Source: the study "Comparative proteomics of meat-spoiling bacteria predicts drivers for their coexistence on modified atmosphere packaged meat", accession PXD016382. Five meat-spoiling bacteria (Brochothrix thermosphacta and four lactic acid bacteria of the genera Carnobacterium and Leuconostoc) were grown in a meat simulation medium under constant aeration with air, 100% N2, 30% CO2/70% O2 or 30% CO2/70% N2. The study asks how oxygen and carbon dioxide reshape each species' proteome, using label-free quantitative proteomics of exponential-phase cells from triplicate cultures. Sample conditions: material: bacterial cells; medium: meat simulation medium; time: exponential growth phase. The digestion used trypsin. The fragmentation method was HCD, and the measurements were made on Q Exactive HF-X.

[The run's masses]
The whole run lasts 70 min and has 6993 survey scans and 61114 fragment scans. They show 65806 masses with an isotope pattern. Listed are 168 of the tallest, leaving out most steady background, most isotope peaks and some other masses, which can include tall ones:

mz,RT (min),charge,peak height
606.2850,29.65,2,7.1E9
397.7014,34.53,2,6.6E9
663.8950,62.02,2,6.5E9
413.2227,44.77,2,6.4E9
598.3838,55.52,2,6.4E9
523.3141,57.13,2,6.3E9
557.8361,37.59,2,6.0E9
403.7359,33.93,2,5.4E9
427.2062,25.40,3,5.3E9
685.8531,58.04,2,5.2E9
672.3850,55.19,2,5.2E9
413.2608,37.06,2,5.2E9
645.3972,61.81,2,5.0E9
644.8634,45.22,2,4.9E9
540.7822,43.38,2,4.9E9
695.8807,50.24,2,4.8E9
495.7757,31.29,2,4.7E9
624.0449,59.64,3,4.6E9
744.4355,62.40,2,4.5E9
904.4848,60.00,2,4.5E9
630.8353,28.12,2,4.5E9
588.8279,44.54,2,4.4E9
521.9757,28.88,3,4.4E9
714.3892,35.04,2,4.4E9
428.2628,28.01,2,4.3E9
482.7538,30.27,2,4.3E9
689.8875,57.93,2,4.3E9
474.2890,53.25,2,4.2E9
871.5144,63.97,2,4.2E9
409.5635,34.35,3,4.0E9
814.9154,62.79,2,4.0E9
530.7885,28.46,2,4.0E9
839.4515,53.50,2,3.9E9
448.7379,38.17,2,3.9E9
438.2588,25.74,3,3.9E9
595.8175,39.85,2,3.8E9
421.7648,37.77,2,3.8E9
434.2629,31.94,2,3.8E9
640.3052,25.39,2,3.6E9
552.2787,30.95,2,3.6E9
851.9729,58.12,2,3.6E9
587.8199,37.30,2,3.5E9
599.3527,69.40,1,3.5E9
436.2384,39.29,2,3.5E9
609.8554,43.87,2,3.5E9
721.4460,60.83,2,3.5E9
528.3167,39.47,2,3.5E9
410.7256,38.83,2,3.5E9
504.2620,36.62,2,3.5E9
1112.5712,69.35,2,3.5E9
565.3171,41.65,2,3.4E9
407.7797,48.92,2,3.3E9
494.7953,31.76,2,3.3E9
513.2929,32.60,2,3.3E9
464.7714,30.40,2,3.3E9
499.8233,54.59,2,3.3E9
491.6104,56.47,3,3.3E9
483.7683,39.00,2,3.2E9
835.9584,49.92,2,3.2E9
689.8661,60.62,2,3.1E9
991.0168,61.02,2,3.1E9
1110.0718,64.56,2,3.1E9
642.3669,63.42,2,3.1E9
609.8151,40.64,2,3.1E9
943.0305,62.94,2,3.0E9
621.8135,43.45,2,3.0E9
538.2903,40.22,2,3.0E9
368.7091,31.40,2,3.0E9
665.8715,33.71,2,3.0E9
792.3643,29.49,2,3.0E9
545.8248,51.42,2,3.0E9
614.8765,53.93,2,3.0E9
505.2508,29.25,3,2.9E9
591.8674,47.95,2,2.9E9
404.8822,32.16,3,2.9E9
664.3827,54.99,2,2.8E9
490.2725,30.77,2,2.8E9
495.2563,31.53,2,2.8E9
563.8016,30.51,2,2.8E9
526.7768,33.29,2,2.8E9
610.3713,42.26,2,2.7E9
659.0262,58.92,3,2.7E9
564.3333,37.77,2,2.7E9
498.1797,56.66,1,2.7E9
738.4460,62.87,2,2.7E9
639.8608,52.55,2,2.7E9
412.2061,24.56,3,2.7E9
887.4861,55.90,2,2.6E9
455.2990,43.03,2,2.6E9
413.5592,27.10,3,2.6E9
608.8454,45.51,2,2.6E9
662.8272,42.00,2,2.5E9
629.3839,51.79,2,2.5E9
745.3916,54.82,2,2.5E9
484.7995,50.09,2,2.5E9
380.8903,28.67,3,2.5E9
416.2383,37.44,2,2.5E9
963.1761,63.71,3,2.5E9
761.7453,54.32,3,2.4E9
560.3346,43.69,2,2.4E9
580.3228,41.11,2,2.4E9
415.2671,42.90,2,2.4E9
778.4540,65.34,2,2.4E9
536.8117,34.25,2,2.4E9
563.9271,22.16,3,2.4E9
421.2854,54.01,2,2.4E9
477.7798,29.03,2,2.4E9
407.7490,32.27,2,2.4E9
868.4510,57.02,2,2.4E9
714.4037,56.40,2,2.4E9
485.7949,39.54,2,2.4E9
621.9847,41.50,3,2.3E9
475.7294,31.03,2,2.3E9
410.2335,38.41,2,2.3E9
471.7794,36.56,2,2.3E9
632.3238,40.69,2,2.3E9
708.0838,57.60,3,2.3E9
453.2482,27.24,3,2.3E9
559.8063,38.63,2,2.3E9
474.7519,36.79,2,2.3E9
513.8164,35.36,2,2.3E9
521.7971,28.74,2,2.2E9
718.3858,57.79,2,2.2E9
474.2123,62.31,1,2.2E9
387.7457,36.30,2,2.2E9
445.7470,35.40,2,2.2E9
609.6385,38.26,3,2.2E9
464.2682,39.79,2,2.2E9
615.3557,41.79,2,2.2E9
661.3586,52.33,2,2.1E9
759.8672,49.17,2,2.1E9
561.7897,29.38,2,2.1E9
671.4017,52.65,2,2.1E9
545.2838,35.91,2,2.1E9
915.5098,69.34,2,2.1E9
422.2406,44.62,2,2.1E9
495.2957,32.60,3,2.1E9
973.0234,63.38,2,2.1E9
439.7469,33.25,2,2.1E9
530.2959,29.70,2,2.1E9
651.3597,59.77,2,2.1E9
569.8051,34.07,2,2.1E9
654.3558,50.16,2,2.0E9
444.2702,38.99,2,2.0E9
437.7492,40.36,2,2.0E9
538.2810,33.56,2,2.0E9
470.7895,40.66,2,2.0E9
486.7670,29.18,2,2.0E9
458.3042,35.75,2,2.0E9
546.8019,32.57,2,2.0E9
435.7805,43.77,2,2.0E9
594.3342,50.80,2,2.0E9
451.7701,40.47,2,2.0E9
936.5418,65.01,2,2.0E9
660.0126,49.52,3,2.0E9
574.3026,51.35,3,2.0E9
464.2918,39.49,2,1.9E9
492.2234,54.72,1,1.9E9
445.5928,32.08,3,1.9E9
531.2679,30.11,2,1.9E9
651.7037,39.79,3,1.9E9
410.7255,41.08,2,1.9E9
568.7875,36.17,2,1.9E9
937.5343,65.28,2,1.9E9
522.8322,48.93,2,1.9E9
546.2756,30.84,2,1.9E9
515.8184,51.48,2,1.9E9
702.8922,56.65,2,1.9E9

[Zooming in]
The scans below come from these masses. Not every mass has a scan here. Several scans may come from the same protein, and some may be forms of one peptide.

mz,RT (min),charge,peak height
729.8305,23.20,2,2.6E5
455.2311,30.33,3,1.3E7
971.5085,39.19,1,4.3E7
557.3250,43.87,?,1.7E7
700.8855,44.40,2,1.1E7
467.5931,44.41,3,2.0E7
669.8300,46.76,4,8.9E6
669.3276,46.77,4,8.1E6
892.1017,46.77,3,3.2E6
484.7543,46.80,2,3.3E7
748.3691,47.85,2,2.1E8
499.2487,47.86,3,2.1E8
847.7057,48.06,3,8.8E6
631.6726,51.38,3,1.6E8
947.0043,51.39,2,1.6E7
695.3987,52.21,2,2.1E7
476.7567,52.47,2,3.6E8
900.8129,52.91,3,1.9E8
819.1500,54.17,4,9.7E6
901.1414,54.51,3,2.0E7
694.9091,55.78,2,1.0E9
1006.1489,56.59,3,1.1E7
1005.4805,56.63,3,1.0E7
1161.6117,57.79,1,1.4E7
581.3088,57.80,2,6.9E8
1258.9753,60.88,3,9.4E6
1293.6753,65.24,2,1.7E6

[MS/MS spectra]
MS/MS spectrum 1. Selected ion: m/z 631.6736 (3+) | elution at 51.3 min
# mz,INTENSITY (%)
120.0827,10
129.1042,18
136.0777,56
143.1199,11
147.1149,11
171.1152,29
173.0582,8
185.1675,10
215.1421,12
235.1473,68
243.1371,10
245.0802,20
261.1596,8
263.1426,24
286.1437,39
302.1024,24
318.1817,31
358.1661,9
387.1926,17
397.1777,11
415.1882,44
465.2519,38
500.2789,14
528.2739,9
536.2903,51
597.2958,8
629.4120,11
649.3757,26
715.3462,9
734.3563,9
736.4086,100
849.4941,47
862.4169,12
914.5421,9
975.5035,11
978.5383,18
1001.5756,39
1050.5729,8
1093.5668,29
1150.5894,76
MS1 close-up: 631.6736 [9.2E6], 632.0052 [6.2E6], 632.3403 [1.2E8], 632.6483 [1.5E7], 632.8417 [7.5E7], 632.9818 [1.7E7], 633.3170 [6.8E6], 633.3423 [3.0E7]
Leading candidate: VYSLGPTTVIFSGADTHK
How sure: high, 90%
Lower-ranked matches: none
Annotation: 235.1473 -> a2 | 136.0777 -> imm Y | 263.1426 -> b2 | 129.1042 -> y1-H2O | 862.4169 -> y8 | 975.5035 -> y9 | 147.1149 -> y1 | 120.0827 -> imm F | 715.3462 -> y7

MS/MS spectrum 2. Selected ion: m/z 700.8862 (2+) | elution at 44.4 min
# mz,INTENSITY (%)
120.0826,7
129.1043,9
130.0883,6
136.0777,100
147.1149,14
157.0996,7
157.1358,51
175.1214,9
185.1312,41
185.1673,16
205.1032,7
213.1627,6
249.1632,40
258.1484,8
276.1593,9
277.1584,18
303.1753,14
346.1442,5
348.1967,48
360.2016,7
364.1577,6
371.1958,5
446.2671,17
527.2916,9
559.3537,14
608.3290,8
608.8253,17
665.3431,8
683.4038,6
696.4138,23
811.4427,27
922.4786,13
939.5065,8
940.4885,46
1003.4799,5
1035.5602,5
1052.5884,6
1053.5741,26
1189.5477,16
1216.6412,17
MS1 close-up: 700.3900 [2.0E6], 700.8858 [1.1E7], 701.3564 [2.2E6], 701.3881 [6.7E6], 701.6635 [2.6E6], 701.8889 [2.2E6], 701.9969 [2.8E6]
Leading candidate: ALYIEN[Deamidated]HLGIEK
How sure: very high, 99%
Lower-ranked matches: none
Annotation: 136.0777 -> imm Y | 157.1358 -> a2 | 348.1967 -> b3 | 940.4885 -> y8 | 185.1312 -> b2 | 249.1632 -> int. LY-CO | 811.4427 -> y7 | 1053.5741 -> y9 | 696.4138 -> y6 | 277.1584 -> int. LY | 608.8253 -> y10²⁺ | 1216.6412 -> y10 | 446.2671 -> y4 | 559.3537 -> y5 | 147.1149 -> y1 | 922.4786 -> y8-H2O | 129.1043 -> y1-H2O | 276.1593 -> y2 | 527.2916 -> y9²⁺ | 258.1484 -> y2-H2O | 130.0883 -> y1-NH3 | 1035.5602 -> y9-H2O

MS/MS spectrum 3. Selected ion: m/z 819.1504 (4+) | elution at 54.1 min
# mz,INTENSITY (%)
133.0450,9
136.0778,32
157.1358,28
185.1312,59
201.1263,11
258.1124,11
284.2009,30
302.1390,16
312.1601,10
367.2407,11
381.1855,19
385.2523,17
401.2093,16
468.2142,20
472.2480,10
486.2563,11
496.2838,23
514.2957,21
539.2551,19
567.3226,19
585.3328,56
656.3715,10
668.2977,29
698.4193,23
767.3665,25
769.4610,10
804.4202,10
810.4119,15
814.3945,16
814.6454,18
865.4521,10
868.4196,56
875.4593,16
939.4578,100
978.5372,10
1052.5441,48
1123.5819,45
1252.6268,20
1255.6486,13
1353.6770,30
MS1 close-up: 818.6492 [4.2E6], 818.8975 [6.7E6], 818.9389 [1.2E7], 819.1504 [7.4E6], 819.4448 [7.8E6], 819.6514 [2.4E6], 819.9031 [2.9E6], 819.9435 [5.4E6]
Leading candidate: QEVYSNEHTGDALLDAC[Carbamidomethyl]INYIQFADKEK picked at isotope +2
How sure: low, 50%
Lower-ranked matches: none of these, low, 50%
Annotation: 1123.5819 -> y9-H2O | 136.0778 -> imm Y | 814.6454 -> precursor-NH3⁴⁺ M+1 | 814.3945 -> precursor-NH3⁴⁺ | 1255.6486 -> y10 | 258.1124 -> b2 | 978.5372 -> y8 | 865.4521 -> y7

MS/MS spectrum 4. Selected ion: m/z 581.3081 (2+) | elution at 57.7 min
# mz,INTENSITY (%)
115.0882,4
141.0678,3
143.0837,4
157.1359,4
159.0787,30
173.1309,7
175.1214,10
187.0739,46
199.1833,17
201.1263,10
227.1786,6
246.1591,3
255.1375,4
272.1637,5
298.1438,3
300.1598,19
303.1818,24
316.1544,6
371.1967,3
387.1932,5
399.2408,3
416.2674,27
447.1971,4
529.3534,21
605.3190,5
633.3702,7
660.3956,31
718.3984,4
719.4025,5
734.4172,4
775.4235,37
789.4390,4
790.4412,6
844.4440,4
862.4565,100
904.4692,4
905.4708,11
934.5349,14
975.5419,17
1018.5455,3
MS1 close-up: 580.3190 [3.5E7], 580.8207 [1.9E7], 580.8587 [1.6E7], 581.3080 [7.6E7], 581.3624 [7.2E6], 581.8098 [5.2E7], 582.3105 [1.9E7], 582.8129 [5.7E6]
Leading candidate: DALSDMILGAR
How sure: very high, 99%
Lower-ranked matches: none
Annotation: 862.4565 -> y8 | 187.0739 -> b2 | 775.4235 -> y7 | 660.3956 -> y6 | 159.0787 -> a2 | 416.2674 -> y4 | 303.1818 -> y3 | 529.3534 -> y5 | 300.1598 -> b3 | 975.5419 -> y9 | 199.1833 -> int. IL-CO | 201.1263 -> int. LS | 175.1214 -> y1 | 173.1309 -> int. LS-CO | 316.1544 -> int. LSD | 227.1786 -> int. IL | 272.1637 -> a3 | 387.1932 -> b4 | 447.1971 -> int. LSDM | 844.4440 -> y8-H2O | 298.1438 -> int. LSD-H2O | 246.1591 -> y2 | 399.2408 -> y4-NH3

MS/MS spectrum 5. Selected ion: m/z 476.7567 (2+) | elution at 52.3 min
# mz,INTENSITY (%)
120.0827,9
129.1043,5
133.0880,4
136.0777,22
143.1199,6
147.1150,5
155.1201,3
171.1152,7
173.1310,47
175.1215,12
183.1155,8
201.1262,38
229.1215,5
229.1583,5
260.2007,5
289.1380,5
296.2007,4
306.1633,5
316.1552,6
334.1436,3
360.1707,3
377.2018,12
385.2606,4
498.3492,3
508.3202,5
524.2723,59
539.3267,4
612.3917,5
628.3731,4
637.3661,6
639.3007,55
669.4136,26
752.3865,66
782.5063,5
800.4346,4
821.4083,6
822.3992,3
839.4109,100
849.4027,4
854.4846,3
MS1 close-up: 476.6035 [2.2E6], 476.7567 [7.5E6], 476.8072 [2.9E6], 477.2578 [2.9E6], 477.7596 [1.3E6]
Leading candidate: ISLDFAMR
How sure: very high, 99%
Lower-ranked matches: none
Annotation: 752.3865 -> y6 | 524.2723 -> y4 | 639.3007 -> y5 | 173.1310 -> a2 | 201.1262 -> b2 | 175.1215 -> y1 | 377.2018 -> y3 | 120.0827 -> imm F | 183.1155 -> b2-H2O | 821.4083 -> y7-H2O | 316.1552 -> int. SLD | 289.1380 -> y2-NH3 | 229.1215 -> int. LD | 306.1633 -> y2 | 296.2007 -> b3-H2O | 360.1707 -> y3-NH3 | 822.3992 -> y7-NH3 | 334.1436 -> int. DFA

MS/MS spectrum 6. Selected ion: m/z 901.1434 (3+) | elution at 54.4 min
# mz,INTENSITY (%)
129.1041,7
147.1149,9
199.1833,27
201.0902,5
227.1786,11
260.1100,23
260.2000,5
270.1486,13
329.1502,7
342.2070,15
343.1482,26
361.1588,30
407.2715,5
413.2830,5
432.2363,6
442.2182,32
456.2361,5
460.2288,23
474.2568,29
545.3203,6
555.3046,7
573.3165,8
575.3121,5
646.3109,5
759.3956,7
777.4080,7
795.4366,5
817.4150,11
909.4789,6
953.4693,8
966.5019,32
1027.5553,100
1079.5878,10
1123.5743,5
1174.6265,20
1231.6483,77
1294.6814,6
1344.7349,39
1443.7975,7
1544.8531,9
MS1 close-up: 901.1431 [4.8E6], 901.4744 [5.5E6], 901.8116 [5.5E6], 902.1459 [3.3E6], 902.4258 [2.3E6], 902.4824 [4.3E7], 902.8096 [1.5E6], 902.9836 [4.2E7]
Leading candidate: LIDVTNN[Deamidated]HSSLVAEQLGNTDATFIK
How sure: low, 40%
Lower-ranked matches: LIDVTN[Deamidated]NHSSLVAEQLGNTDATFIK, low, 40%; none of these, very low, 20%
Localization is not certain.
Annotation (best match): 966.5019 -> y9 | 199.1833 -> a2 | 342.2070 -> b3 | 227.1786 -> b2 | 1079.5878 -> y10 | 147.1149 -> y1 | 129.1041 -> y1-H2O | 329.1502 -> int. AEQ | 909.4789 -> y8 | 1294.6814 -> b12 | 260.2000 -> y2 | 407.2715 -> y3 | 795.4366 -> y7

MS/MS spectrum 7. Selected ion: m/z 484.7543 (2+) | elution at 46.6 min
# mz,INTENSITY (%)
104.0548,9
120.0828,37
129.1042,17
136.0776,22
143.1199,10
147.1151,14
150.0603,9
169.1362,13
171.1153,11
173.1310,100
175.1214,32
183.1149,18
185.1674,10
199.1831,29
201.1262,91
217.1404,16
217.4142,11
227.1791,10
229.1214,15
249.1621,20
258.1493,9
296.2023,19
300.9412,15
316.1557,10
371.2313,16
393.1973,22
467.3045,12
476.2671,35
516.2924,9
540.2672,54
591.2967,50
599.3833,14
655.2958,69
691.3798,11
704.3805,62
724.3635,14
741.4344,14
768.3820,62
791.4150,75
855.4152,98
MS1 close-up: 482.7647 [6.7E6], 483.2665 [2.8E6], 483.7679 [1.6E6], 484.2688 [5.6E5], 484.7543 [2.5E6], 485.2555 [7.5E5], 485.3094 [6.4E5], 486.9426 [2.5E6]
Compared with scan 5, this peptide measures about 16.00 Da heavier. Shared peaks include scan 5's b2 and y1. Shifted by that mass: scan 5's y3 to 393.1973, y4 to 540.2672, y5 to 655.2958, y6 to 768.3820.
Leading candidate: ISLDFAM[Oxidation]R
How sure: very high, 99%
Lower-ranked matches: none
Annotation: 173.1310 -> a2 | 855.4152 -> y7 | 201.1262 -> b2 | 791.4150 -> y7-CH4SO | 655.2958 -> y5 | 768.3820 -> y6 | 704.3805 -> y6-CH4SO | 540.2672 -> y4 | 591.2967 -> y5-CH4SO | 120.0828 -> imm F | 476.2671 -> y4-CH4SO | 175.1214 -> y1 | 393.1973 -> y3 | 296.2023 -> b3-H2O | 183.1149 -> b2-H2O | 229.1214 -> int. LD | 316.1557 -> int. SLD | 104.0548 -> imm M

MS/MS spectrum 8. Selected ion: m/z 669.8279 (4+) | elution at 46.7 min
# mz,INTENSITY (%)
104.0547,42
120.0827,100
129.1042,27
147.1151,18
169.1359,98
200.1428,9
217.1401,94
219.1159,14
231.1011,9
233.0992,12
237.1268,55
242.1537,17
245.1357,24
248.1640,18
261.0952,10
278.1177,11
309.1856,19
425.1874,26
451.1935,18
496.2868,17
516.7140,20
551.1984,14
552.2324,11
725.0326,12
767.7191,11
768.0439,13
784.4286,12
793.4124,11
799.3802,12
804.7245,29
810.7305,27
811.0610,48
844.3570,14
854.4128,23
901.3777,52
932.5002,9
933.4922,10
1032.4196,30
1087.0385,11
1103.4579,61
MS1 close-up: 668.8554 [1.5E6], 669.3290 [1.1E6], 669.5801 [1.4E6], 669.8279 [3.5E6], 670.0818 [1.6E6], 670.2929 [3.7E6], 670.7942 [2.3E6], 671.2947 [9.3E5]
Leading candidate: LMEENEDTKN[Deamidated]LSNEDKFELFTK picked at isotope +1
How sure: very low, 35%
Lower-ranked matches: LMEENEDTKNLSN[Deamidated]EDKFELFTK picked at isotope +1, very low, 20%; LMEEN[Deamidated]EDTKNLSNEDKFELFTK picked at isotope +1, very low, 15%; LMEENEDTKNLSNEDKFELFTK picked at isotope +2, very low, 5%; none of these, very low, 25%
The extra dalton could be deamidation or an isotope peak.
Annotation (best match): 120.0827 -> imm F | 217.1401 -> a2 | 811.0610 -> y20³⁺ | 104.0547 -> imm M | 129.1042 -> y1-H2O | 245.1357 -> b2 | 248.1640 -> y2 | 147.1151 -> y1 | 768.0439 -> y19³⁺ | 725.0326 -> y18³⁺ | 784.4286 -> y6 | 1087.0385 -> y18²⁺ | 793.4124 -> y13²⁺

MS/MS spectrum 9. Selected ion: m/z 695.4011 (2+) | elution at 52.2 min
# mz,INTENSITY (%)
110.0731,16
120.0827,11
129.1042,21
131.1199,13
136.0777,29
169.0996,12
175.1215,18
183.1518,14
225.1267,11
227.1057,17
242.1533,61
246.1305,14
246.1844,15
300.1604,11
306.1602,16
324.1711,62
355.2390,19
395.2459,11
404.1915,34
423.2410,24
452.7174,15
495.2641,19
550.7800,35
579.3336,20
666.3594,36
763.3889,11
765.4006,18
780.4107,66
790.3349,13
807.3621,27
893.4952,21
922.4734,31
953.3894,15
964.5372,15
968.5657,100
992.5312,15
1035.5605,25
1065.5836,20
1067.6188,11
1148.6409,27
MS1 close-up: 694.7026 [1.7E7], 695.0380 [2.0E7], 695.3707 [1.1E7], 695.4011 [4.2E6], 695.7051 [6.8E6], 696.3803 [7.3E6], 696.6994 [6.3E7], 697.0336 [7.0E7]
Leading candidate: LQILN[Deamidated]AAYEVVR
How sure: very low, 30%
Lower-ranked matches: none of these, moderate, 70%
Annotation: 242.1533 -> b2 | 922.4734 -> y8 | 136.0777 -> imm Y | 1148.6409 -> y10 | 1035.5605 -> y9 | 355.2390 -> b3 | 175.1215 -> y1 | 300.1604 -> int. LN[Deamidated]A | 225.1267 -> b2-NH3

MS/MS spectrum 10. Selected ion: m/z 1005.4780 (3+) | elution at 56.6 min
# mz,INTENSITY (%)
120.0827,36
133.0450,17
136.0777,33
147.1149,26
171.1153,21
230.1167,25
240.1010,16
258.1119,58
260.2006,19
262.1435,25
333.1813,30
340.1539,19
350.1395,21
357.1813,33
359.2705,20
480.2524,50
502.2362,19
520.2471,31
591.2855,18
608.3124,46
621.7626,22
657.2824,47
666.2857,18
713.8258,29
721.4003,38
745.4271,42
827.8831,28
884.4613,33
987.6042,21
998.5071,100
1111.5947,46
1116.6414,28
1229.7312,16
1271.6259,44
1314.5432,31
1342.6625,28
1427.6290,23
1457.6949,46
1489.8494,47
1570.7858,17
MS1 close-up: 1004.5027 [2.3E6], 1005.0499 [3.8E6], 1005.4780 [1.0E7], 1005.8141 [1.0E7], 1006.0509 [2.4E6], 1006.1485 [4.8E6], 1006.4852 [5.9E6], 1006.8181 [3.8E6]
Leading candidate: QEVYSNEHTGDALLDAC[Carbamidomethyl]INYIQFADK
How sure: very high, 99%
Lower-ranked matches: none
Annotation: 998.5071 -> y8 | 258.1119 -> b2 | 480.2524 -> y4 | 657.2824 -> b12-H2O²⁺ | 1457.6949 -> y12 | 608.3124 -> y5 | 1111.5947 -> y9 | 1271.6259 -> y10 | 721.4003 -> y6 | 120.0827 -> imm F | 884.4613 -> y7 | 357.1813 -> b3 | 136.0777 -> imm Y | 520.2471 -> b4 | 1314.5432 -> b12-NH3 | 333.1813 -> y3 | 713.8258 -> b13-H2O²⁺ | 1342.6625 -> y11 | 827.8831 -> b15-H2O²⁺ | 147.1149 -> y1 | 230.1167 -> a2 | 262.1435 -> y2 | 1427.6290 -> b13-NH3 | 621.7626 -> b11-H2O²⁺ | 502.2362 -> b4-H2O | 340.1539 -> b3-NH3 | 591.2855 -> y5-NH3 | 666.2857 -> b12²⁺ | 133.0450 -> imm C(cam) | 1570.7858 -> y13 | 240.1010 -> b2-H2O
Looks chimeric with: VAFSDPYLENSQSIVVLK, charge 2, m/z 1005.05; its peaks: 171.1153 -> b2 | 260.2006 -> y2 | 359.2705 -> y3 | 1116.6414 -> y10 | 1229.7312 -> y11 | 1489.8494 -> y13

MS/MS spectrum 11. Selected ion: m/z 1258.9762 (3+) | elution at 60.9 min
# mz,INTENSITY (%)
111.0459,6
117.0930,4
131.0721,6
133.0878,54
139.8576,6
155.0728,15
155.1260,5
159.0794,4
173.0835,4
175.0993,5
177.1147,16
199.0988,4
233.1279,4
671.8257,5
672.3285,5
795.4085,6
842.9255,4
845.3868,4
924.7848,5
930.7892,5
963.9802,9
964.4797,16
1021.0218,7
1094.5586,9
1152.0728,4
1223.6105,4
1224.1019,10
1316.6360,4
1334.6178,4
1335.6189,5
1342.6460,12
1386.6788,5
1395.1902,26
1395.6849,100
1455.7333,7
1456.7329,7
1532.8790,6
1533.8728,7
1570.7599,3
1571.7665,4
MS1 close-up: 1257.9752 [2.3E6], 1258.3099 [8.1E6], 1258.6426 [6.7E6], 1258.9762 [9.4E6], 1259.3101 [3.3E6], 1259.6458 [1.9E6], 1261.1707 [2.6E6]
Leading candidate: IKNYLKQEVYSNEHTGDALLDAC[Carbamidomethyl]INYIQFADK picked at isotope +1
How sure: low, 50%
Lower-ranked matches: none of these, low, 50%
Annotation: 964.4797 -> y17²⁺ M+1 | 1342.6460 -> y11 | 963.9802 -> y17²⁺ | 1094.5586 -> y9-NH3 | 672.3285 -> y11²⁺ M+1 | 671.8257 -> y11²⁺ | 1571.7665 -> y27²⁺ | 1570.7599 -> y13

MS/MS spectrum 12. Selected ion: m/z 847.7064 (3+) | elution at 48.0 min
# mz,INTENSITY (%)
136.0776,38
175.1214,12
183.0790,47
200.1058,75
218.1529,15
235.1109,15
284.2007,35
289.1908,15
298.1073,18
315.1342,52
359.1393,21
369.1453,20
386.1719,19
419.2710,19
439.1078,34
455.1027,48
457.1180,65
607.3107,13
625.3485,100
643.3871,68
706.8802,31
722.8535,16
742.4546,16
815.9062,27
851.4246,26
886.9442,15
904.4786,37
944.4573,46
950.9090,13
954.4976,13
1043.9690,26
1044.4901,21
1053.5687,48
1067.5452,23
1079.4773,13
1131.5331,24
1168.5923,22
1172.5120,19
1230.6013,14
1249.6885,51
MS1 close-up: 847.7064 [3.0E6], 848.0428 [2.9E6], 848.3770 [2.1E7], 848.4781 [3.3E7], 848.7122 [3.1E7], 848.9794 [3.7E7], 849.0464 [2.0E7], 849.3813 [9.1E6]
Leading candidate: unassigned

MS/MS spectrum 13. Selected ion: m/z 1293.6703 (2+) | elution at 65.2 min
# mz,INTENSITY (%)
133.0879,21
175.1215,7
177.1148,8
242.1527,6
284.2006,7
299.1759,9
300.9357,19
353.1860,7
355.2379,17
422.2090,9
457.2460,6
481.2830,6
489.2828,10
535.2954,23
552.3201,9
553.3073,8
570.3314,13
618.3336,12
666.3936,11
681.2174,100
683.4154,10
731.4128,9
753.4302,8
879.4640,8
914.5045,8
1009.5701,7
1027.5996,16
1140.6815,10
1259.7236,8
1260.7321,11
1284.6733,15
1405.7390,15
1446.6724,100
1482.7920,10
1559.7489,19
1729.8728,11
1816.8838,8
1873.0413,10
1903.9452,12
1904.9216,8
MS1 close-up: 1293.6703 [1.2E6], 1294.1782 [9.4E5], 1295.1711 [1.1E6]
Leading candidate: QGIASLISSGLLPMNEEDIESNLR
How sure: very high, 99%
Lower-ranked matches: none
Annotation: 1446.6724 -> y12 | 1559.7489 -> y13 | 1027.5996 -> b11 | 1284.6733 -> precursor-H2O²⁺ | 570.3314 -> b6 | 1903.9452 -> y17 | 618.3336 -> y5 | 666.3936 -> b7-NH3 | 1729.8728 -> y15 | 683.4154 -> b7 | 489.2828 -> y4 | 1140.6815 -> b12 | 731.4128 -> y6 | 299.1759 -> b3 | 552.3201 -> b6-H2O | 1816.8838 -> y16 | 753.4302 -> b8-NH3 | 553.3073 -> b6-NH3 | 914.5045 -> b10 | 353.1860 -> b4-NH3 | 284.2006 -> int. GLL | 1009.5701 -> b11-H2O | 175.1215 -> y1 | 242.1527 -> int. GIA | 457.2460 -> b5

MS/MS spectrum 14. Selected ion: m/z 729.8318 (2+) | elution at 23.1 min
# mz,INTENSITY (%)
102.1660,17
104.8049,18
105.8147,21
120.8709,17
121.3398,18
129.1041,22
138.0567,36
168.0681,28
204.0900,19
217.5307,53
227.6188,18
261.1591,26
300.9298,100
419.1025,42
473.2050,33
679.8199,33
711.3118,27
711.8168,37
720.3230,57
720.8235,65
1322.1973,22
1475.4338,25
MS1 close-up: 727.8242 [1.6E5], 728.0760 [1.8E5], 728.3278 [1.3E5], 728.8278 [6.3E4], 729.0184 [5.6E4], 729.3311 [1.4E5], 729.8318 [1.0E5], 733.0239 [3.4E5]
Leading candidate: unidentified

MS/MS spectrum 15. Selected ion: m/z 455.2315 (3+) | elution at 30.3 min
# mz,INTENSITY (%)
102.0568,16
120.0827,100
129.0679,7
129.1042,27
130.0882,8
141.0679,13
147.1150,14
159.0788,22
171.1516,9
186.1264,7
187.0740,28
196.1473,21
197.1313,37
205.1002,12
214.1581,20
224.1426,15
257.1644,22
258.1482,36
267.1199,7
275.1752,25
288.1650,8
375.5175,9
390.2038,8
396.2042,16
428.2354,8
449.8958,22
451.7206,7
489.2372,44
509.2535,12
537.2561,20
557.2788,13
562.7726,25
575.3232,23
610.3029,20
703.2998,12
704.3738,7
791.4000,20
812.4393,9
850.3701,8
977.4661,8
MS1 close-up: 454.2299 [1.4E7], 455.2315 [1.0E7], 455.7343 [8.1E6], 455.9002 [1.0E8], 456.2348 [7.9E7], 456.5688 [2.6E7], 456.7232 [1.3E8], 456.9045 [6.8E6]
Leading candidate: unassigned

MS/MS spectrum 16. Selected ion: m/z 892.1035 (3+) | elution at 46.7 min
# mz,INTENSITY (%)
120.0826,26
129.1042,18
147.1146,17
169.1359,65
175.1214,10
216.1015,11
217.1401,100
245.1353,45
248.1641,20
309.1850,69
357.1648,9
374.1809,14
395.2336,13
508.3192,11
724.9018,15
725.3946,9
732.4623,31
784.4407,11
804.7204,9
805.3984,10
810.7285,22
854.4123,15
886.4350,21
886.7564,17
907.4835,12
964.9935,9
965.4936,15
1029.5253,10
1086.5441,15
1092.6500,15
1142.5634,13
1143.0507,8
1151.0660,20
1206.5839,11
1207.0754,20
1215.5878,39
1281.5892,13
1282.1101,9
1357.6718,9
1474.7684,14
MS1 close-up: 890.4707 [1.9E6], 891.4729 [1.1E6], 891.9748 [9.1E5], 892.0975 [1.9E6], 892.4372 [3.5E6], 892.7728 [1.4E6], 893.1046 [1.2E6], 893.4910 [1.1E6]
Leading candidate: LMEENEDTKNLSNEDKFELFTK
How sure: very high, 99%
Lower-ranked matches: none
Annotation: 217.1401 -> a2 | 245.1353 -> b2 | 1215.5878 -> y20²⁺ | 120.0826 -> imm F | 810.7285 -> y20³⁺ | 886.4350 -> precursor-NH3³⁺ | 1151.0660 -> y19²⁺ | 248.1641 -> y2 | 1207.0754 -> y20-NH3²⁺ | 129.1042 -> y1-H2O | 147.1146 -> y1 | 965.4936 -> y16²⁺ M+1 | 1086.5441 -> y18²⁺ | 854.4123 -> y21³⁺ | 374.1809 -> b3 | 395.2336 -> y3 | 1142.5634 -> y19-NH3²⁺ | 907.4835 -> y15²⁺ | 508.3192 -> y4 | 1206.5839 -> y20-H2O²⁺ | 784.4407 -> y6 | 1029.5253 -> y17²⁺ | 1357.6718 -> y11 | 964.9935 -> y16²⁺

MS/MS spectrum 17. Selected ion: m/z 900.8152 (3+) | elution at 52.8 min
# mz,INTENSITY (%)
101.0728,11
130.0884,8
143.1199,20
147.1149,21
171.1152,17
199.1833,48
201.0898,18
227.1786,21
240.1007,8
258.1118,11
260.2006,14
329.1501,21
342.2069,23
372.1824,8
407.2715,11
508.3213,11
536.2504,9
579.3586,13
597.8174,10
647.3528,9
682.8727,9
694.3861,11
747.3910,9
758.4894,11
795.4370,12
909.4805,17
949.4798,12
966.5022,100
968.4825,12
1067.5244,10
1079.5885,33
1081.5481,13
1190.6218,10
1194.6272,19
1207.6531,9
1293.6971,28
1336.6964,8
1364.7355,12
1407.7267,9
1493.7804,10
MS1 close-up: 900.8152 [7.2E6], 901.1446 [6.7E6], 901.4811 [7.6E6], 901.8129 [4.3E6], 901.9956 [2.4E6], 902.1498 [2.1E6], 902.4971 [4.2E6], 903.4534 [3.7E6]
Leading candidate: LIDVTNNHSSLVAEQLGNTDATFIK
How sure: very high, 99%
Lower-ranked matches: none
Annotation: 966.5022 -> y9 | 199.1833 -> a2 | 1079.5885 -> y10 | 1293.6971 -> b12 | 342.2069 -> b3 | 329.1501 -> int. AEQ | 227.1786 -> b2 | 147.1149 -> y1 | 143.1199 -> int. VA-CO | 1194.6272 -> b11 | 201.0898 -> int. AE | 909.4805 -> y8 | 171.1152 -> int. VA | 260.2006 -> y2 | 1081.5481 -> b10 | 579.3586 -> y5 | 1364.7355 -> b13 | 949.4798 -> y9-NH3 | 795.4370 -> y7 | 407.2715 -> y3 | 694.3861 -> y6 | 258.1118 -> int. EQ | 508.3213 -> y4 | 101.0728 -> imm Q | 597.8174 -> b11²⁺ | 1493.7804 -> b14 | 1190.6218 -> y11-NH3 | 747.3910 -> b14²⁺ | 1407.7267 -> y13 | 682.8727 -> b13²⁺ | 647.3528 -> b12²⁺ | 1207.6531 -> y11 | 240.1007 -> int. EQ-H2O | 130.0884 -> y1-NH3 | 1336.6964 -> y12

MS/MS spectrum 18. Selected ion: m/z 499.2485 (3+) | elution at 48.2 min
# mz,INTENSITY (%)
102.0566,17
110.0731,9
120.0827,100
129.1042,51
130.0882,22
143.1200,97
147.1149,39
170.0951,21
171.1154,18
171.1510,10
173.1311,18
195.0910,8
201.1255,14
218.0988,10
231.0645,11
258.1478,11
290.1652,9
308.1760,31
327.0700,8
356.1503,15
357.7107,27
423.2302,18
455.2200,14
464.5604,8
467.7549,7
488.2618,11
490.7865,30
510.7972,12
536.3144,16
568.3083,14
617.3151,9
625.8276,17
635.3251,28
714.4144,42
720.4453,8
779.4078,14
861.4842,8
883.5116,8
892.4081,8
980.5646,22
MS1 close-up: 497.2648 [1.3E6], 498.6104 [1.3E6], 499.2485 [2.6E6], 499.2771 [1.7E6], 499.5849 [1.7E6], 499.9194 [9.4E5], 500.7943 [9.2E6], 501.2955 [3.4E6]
Leading candidate: NMDDLKNELFEK
How sure: very high, 99%
Lower-ranked matches: none
Annotation: 120.0827 -> imm F | 129.1042 -> y1-H2O | 147.1149 -> y1 | 130.0882 -> y1-NH3 | 423.2302 -> y3 | 625.8276 -> y10²⁺ | 102.0566 -> imm E | 536.3144 -> y4 | 568.3083 -> y9²⁺ | 779.4078 -> y6 | 510.7972 -> y8²⁺ | 258.1478 -> y2-H2O | 218.0988 -> a2 | 617.3151 -> y10-NH3²⁺

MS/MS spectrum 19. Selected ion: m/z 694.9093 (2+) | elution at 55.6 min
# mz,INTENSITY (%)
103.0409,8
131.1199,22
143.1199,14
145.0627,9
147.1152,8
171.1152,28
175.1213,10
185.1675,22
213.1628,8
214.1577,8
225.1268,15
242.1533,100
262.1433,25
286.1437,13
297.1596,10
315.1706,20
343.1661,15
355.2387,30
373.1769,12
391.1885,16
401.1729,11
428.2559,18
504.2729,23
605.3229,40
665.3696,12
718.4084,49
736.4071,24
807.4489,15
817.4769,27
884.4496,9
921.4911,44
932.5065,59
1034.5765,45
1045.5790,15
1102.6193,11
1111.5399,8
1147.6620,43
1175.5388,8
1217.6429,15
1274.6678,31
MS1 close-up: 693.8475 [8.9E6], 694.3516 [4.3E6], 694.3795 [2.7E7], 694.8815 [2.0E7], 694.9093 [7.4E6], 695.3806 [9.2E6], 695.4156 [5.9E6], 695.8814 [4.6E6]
Leading candidate: LQILNAAYEVVR
How sure: very high, 99%
Lower-ranked matches: none
Annotation: 242.1533 -> b2 | 1034.5765 -> y9 | 921.4911 -> y8 | 1147.6620 -> y10 | 355.2387 -> b3 | 736.4071 -> y6 | 807.4489 -> y7 | 225.1268 -> b2-NH3 | 665.3696 -> y5 | 175.1213 -> y1 | 214.1577 -> a2

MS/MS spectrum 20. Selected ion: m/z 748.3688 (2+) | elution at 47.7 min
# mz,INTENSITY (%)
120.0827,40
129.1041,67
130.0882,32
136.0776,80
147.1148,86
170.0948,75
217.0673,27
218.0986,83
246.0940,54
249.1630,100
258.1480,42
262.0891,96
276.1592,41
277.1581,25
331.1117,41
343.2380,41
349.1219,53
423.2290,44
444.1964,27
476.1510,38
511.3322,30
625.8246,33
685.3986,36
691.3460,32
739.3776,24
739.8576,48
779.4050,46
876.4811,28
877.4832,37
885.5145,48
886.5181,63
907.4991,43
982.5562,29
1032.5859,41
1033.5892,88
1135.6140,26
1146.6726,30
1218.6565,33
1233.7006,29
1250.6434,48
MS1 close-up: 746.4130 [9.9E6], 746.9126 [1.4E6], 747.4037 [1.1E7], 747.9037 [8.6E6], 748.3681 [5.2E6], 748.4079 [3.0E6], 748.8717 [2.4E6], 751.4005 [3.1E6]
The same neutral mass as scan 18, at another charge and at about the same time. Shared peaks include scan 18's y1, y3, y6 and y10²⁺.
Leading candidate: NMDDLKNELFEK
How sure: very high, 99%
Lower-ranked matches: none
Annotation: 147.1148 -> y1 | 218.0986 -> a2 | 129.1041 -> y1-H2O | 246.0940 -> b2 | 739.8576 -> precursor-NH3²⁺ | 1250.6434 -> y10 | 779.4050 -> y6 | 423.2290 -> y3 | 907.4991 -> y7 | 258.1480 -> y2-H2O | 276.1592 -> y2 | 120.0827 -> imm F | 476.1510 -> b4 | 625.8246 -> y10²⁺ | 130.0882 -> y1-NH3 | 691.3460 -> y11²⁺ | 1135.6140 -> y9
Looks chimeric with: M[Oxidation]NSLFTVSSPAPVK, charge 2, m/z 747.40; its peaks: 262.0891 -> b2 | 343.2380 -> y3 | 349.1219 -> b3 | 511.3322 -> y5 | 685.3986 -> y7 | 885.5145 -> y9 | 1032.5859 -> y10

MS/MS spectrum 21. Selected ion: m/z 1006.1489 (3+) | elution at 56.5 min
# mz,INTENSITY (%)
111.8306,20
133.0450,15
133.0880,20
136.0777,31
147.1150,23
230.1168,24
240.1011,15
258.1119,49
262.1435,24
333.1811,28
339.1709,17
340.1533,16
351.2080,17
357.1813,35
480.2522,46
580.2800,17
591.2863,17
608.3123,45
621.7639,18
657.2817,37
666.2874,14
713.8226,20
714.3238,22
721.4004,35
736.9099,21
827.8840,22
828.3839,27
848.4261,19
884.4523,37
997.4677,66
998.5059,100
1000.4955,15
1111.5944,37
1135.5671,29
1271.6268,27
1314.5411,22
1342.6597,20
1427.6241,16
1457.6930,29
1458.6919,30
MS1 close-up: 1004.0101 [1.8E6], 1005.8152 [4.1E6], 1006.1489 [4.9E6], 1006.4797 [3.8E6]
Leading candidate: QEVYSNEHTGDALLDAC[Carbamidomethyl]INYIQFADK picked at isotope +2
How sure: very high, 98%
Lower-ranked matches: none
Annotation: 998.5059 -> y8 | 258.1119 -> b2 | 480.2522 -> y4 | 608.3123 -> y5 | 1111.5944 -> y9 | 657.2817 -> b12-H2O²⁺ | 721.4004 -> y6 | 357.1813 -> b3 | 136.0777 -> imm Y | 1458.6919 -> y12 M+1 | 1457.6930 -> y12 | 333.1811 -> y3 | 1271.6268 -> y10 | 828.3839 -> b15-H2O²⁺ M+1 | 230.1168 -> a2 | 262.1435 -> y2 | 147.1150 -> y1 | 1314.5411 -> b12-NH3 | 827.8840 -> b15-H2O²⁺ | 714.3238 -> b13-NH3²⁺ | 713.8226 -> b13-H2O²⁺ | 1342.6597 -> y11 | 621.7639 -> b11-H2O²⁺ | 339.1709 -> b3-H2O | 591.2863 -> y5-NH3 | 1427.6241 -> b13-NH3 | 340.1533 -> b3-NH3 | 240.1011 -> b2-H2O | 133.0450 -> imm C(cam) | 666.2874 -> b12²⁺

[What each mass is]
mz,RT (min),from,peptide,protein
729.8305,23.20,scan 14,unknown,-
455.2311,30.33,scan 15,unknown,-
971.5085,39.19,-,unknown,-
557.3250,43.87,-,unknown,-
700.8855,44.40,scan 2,ALYIEN[Deamidated]HLGIEK,TetR/AcrR family transcriptional regulator (A0A2R7ZYW9)
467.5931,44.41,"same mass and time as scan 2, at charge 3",ALYIEN[Deamidated]HLGIEK,TetR/AcrR family transcriptional regulator (A0A2R7ZYW9)
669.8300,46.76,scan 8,LMEENEDTKN[Deamidated]LSNEDKFELFTK picked at isotope +1 (only a guess),"TetR/AcrR family transcriptional regulator (A0A2R7ZYW9), if the peptide is right"
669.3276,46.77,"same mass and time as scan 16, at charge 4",LMEENEDTKNLSNEDKFELFTK,TetR/AcrR family transcriptional regulator (A0A2R7ZYW9)
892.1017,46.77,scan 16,LMEENEDTKNLSNEDKFELFTK,TetR/AcrR family transcriptional regulator (A0A2R7ZYW9)
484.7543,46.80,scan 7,ISLDFAM[Oxidation]R,TetR/AcrR family transcriptional regulator (A0A2R7ZYW9)
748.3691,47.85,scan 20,NMDDLKNELFEK,TetR/AcrR family transcriptional regulator (A0A2R7ZYW9)
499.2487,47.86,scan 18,NMDDLKNELFEK,TetR/AcrR family transcriptional regulator (A0A2R7ZYW9)
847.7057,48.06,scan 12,unknown,-
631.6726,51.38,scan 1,VYSLGPTTVIFSGADTHK,DUF1827 domain-containing protein (A0A2R7ZZC8)
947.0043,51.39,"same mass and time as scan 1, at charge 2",VYSLGPTTVIFSGADTHK,DUF1827 domain-containing protein (A0A2R7ZZC8)
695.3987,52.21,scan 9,LQILN[Deamidated]AAYEVVR (only a guess),"TetR/AcrR family transcriptional regulator (A0A2R7ZYW9), if the peptide is right"
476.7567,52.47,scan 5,ISLDFAMR,TetR/AcrR family transcriptional regulator (A0A2R7ZYW9)
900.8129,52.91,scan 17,LIDVTNNHSSLVAEQLGNTDATFIK,DUF1827 domain-containing protein (A0A2R7ZZC8)
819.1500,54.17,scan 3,QEVYSNEHTGDALLDAC[Carbamidomethyl]INYIQFADKEK picked at isotope +2 (uncertain),"TetR/AcrR family transcriptional regulator (A0A2R7ZYW9), if the peptide is right"
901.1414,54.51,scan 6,LIDVTNN[Deamidated]HSSLVAEQLGNTDATFIK (only a guess),"DUF1827 domain-containing protein (A0A2R7ZZC8), if the peptide is right"
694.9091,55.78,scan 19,LQILNAAYEVVR,TetR/AcrR family transcriptional regulator (A0A2R7ZYW9)
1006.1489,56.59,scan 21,QEVYSNEHTGDALLDAC[Carbamidomethyl]INYIQFADK picked at isotope +2,TetR/AcrR family transcriptional regulator (A0A2R7ZYW9)
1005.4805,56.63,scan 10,QEVYSNEHTGDALLDAC[Carbamidomethyl]INYIQFADK,TetR/AcrR family transcriptional regulator (A0A2R7ZYW9)
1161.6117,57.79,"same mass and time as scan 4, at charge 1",DALSDMILGAR,TetR/AcrR family transcriptional regulator (A0A2R7ZYW9)
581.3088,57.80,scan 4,DALSDMILGAR,TetR/AcrR family transcriptional regulator (A0A2R7ZYW9)
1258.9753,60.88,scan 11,IKNYLKQEVYSNEHTGDALLDAC[Carbamidomethyl]INYIQFADK picked at isotope +1 (uncertain),"TetR/AcrR family transcriptional regulator (A0A2R7ZYW9), if the peptide is right"
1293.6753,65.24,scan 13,QGIASLISSGLLPMNEEDIESNLR,TetR/AcrR family transcriptional regulator (A0A2R7ZYW9)

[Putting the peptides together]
- Scans 1 and 17: 2 peptides of DUF1827 domain-containing protein (CKN69_08050, A0A2R7ZZC8). These scans cover residues 3-45 of its 92 residues. Scan 6 may belong here too.
- Scans 2, 4, 5, 7, 10, 13, 16, 18, 19, 20 and 21: 8 peptides of TetR/AcrR family transcriptional regulator (CKN69_01895, A0A2R7ZYW9). These scans cover residues 10-21, 50-61, 68-93, 100-111, 115-144 and 150-184 of its 187 residues. Scans 3, 8, 9 and 11 may belong here too.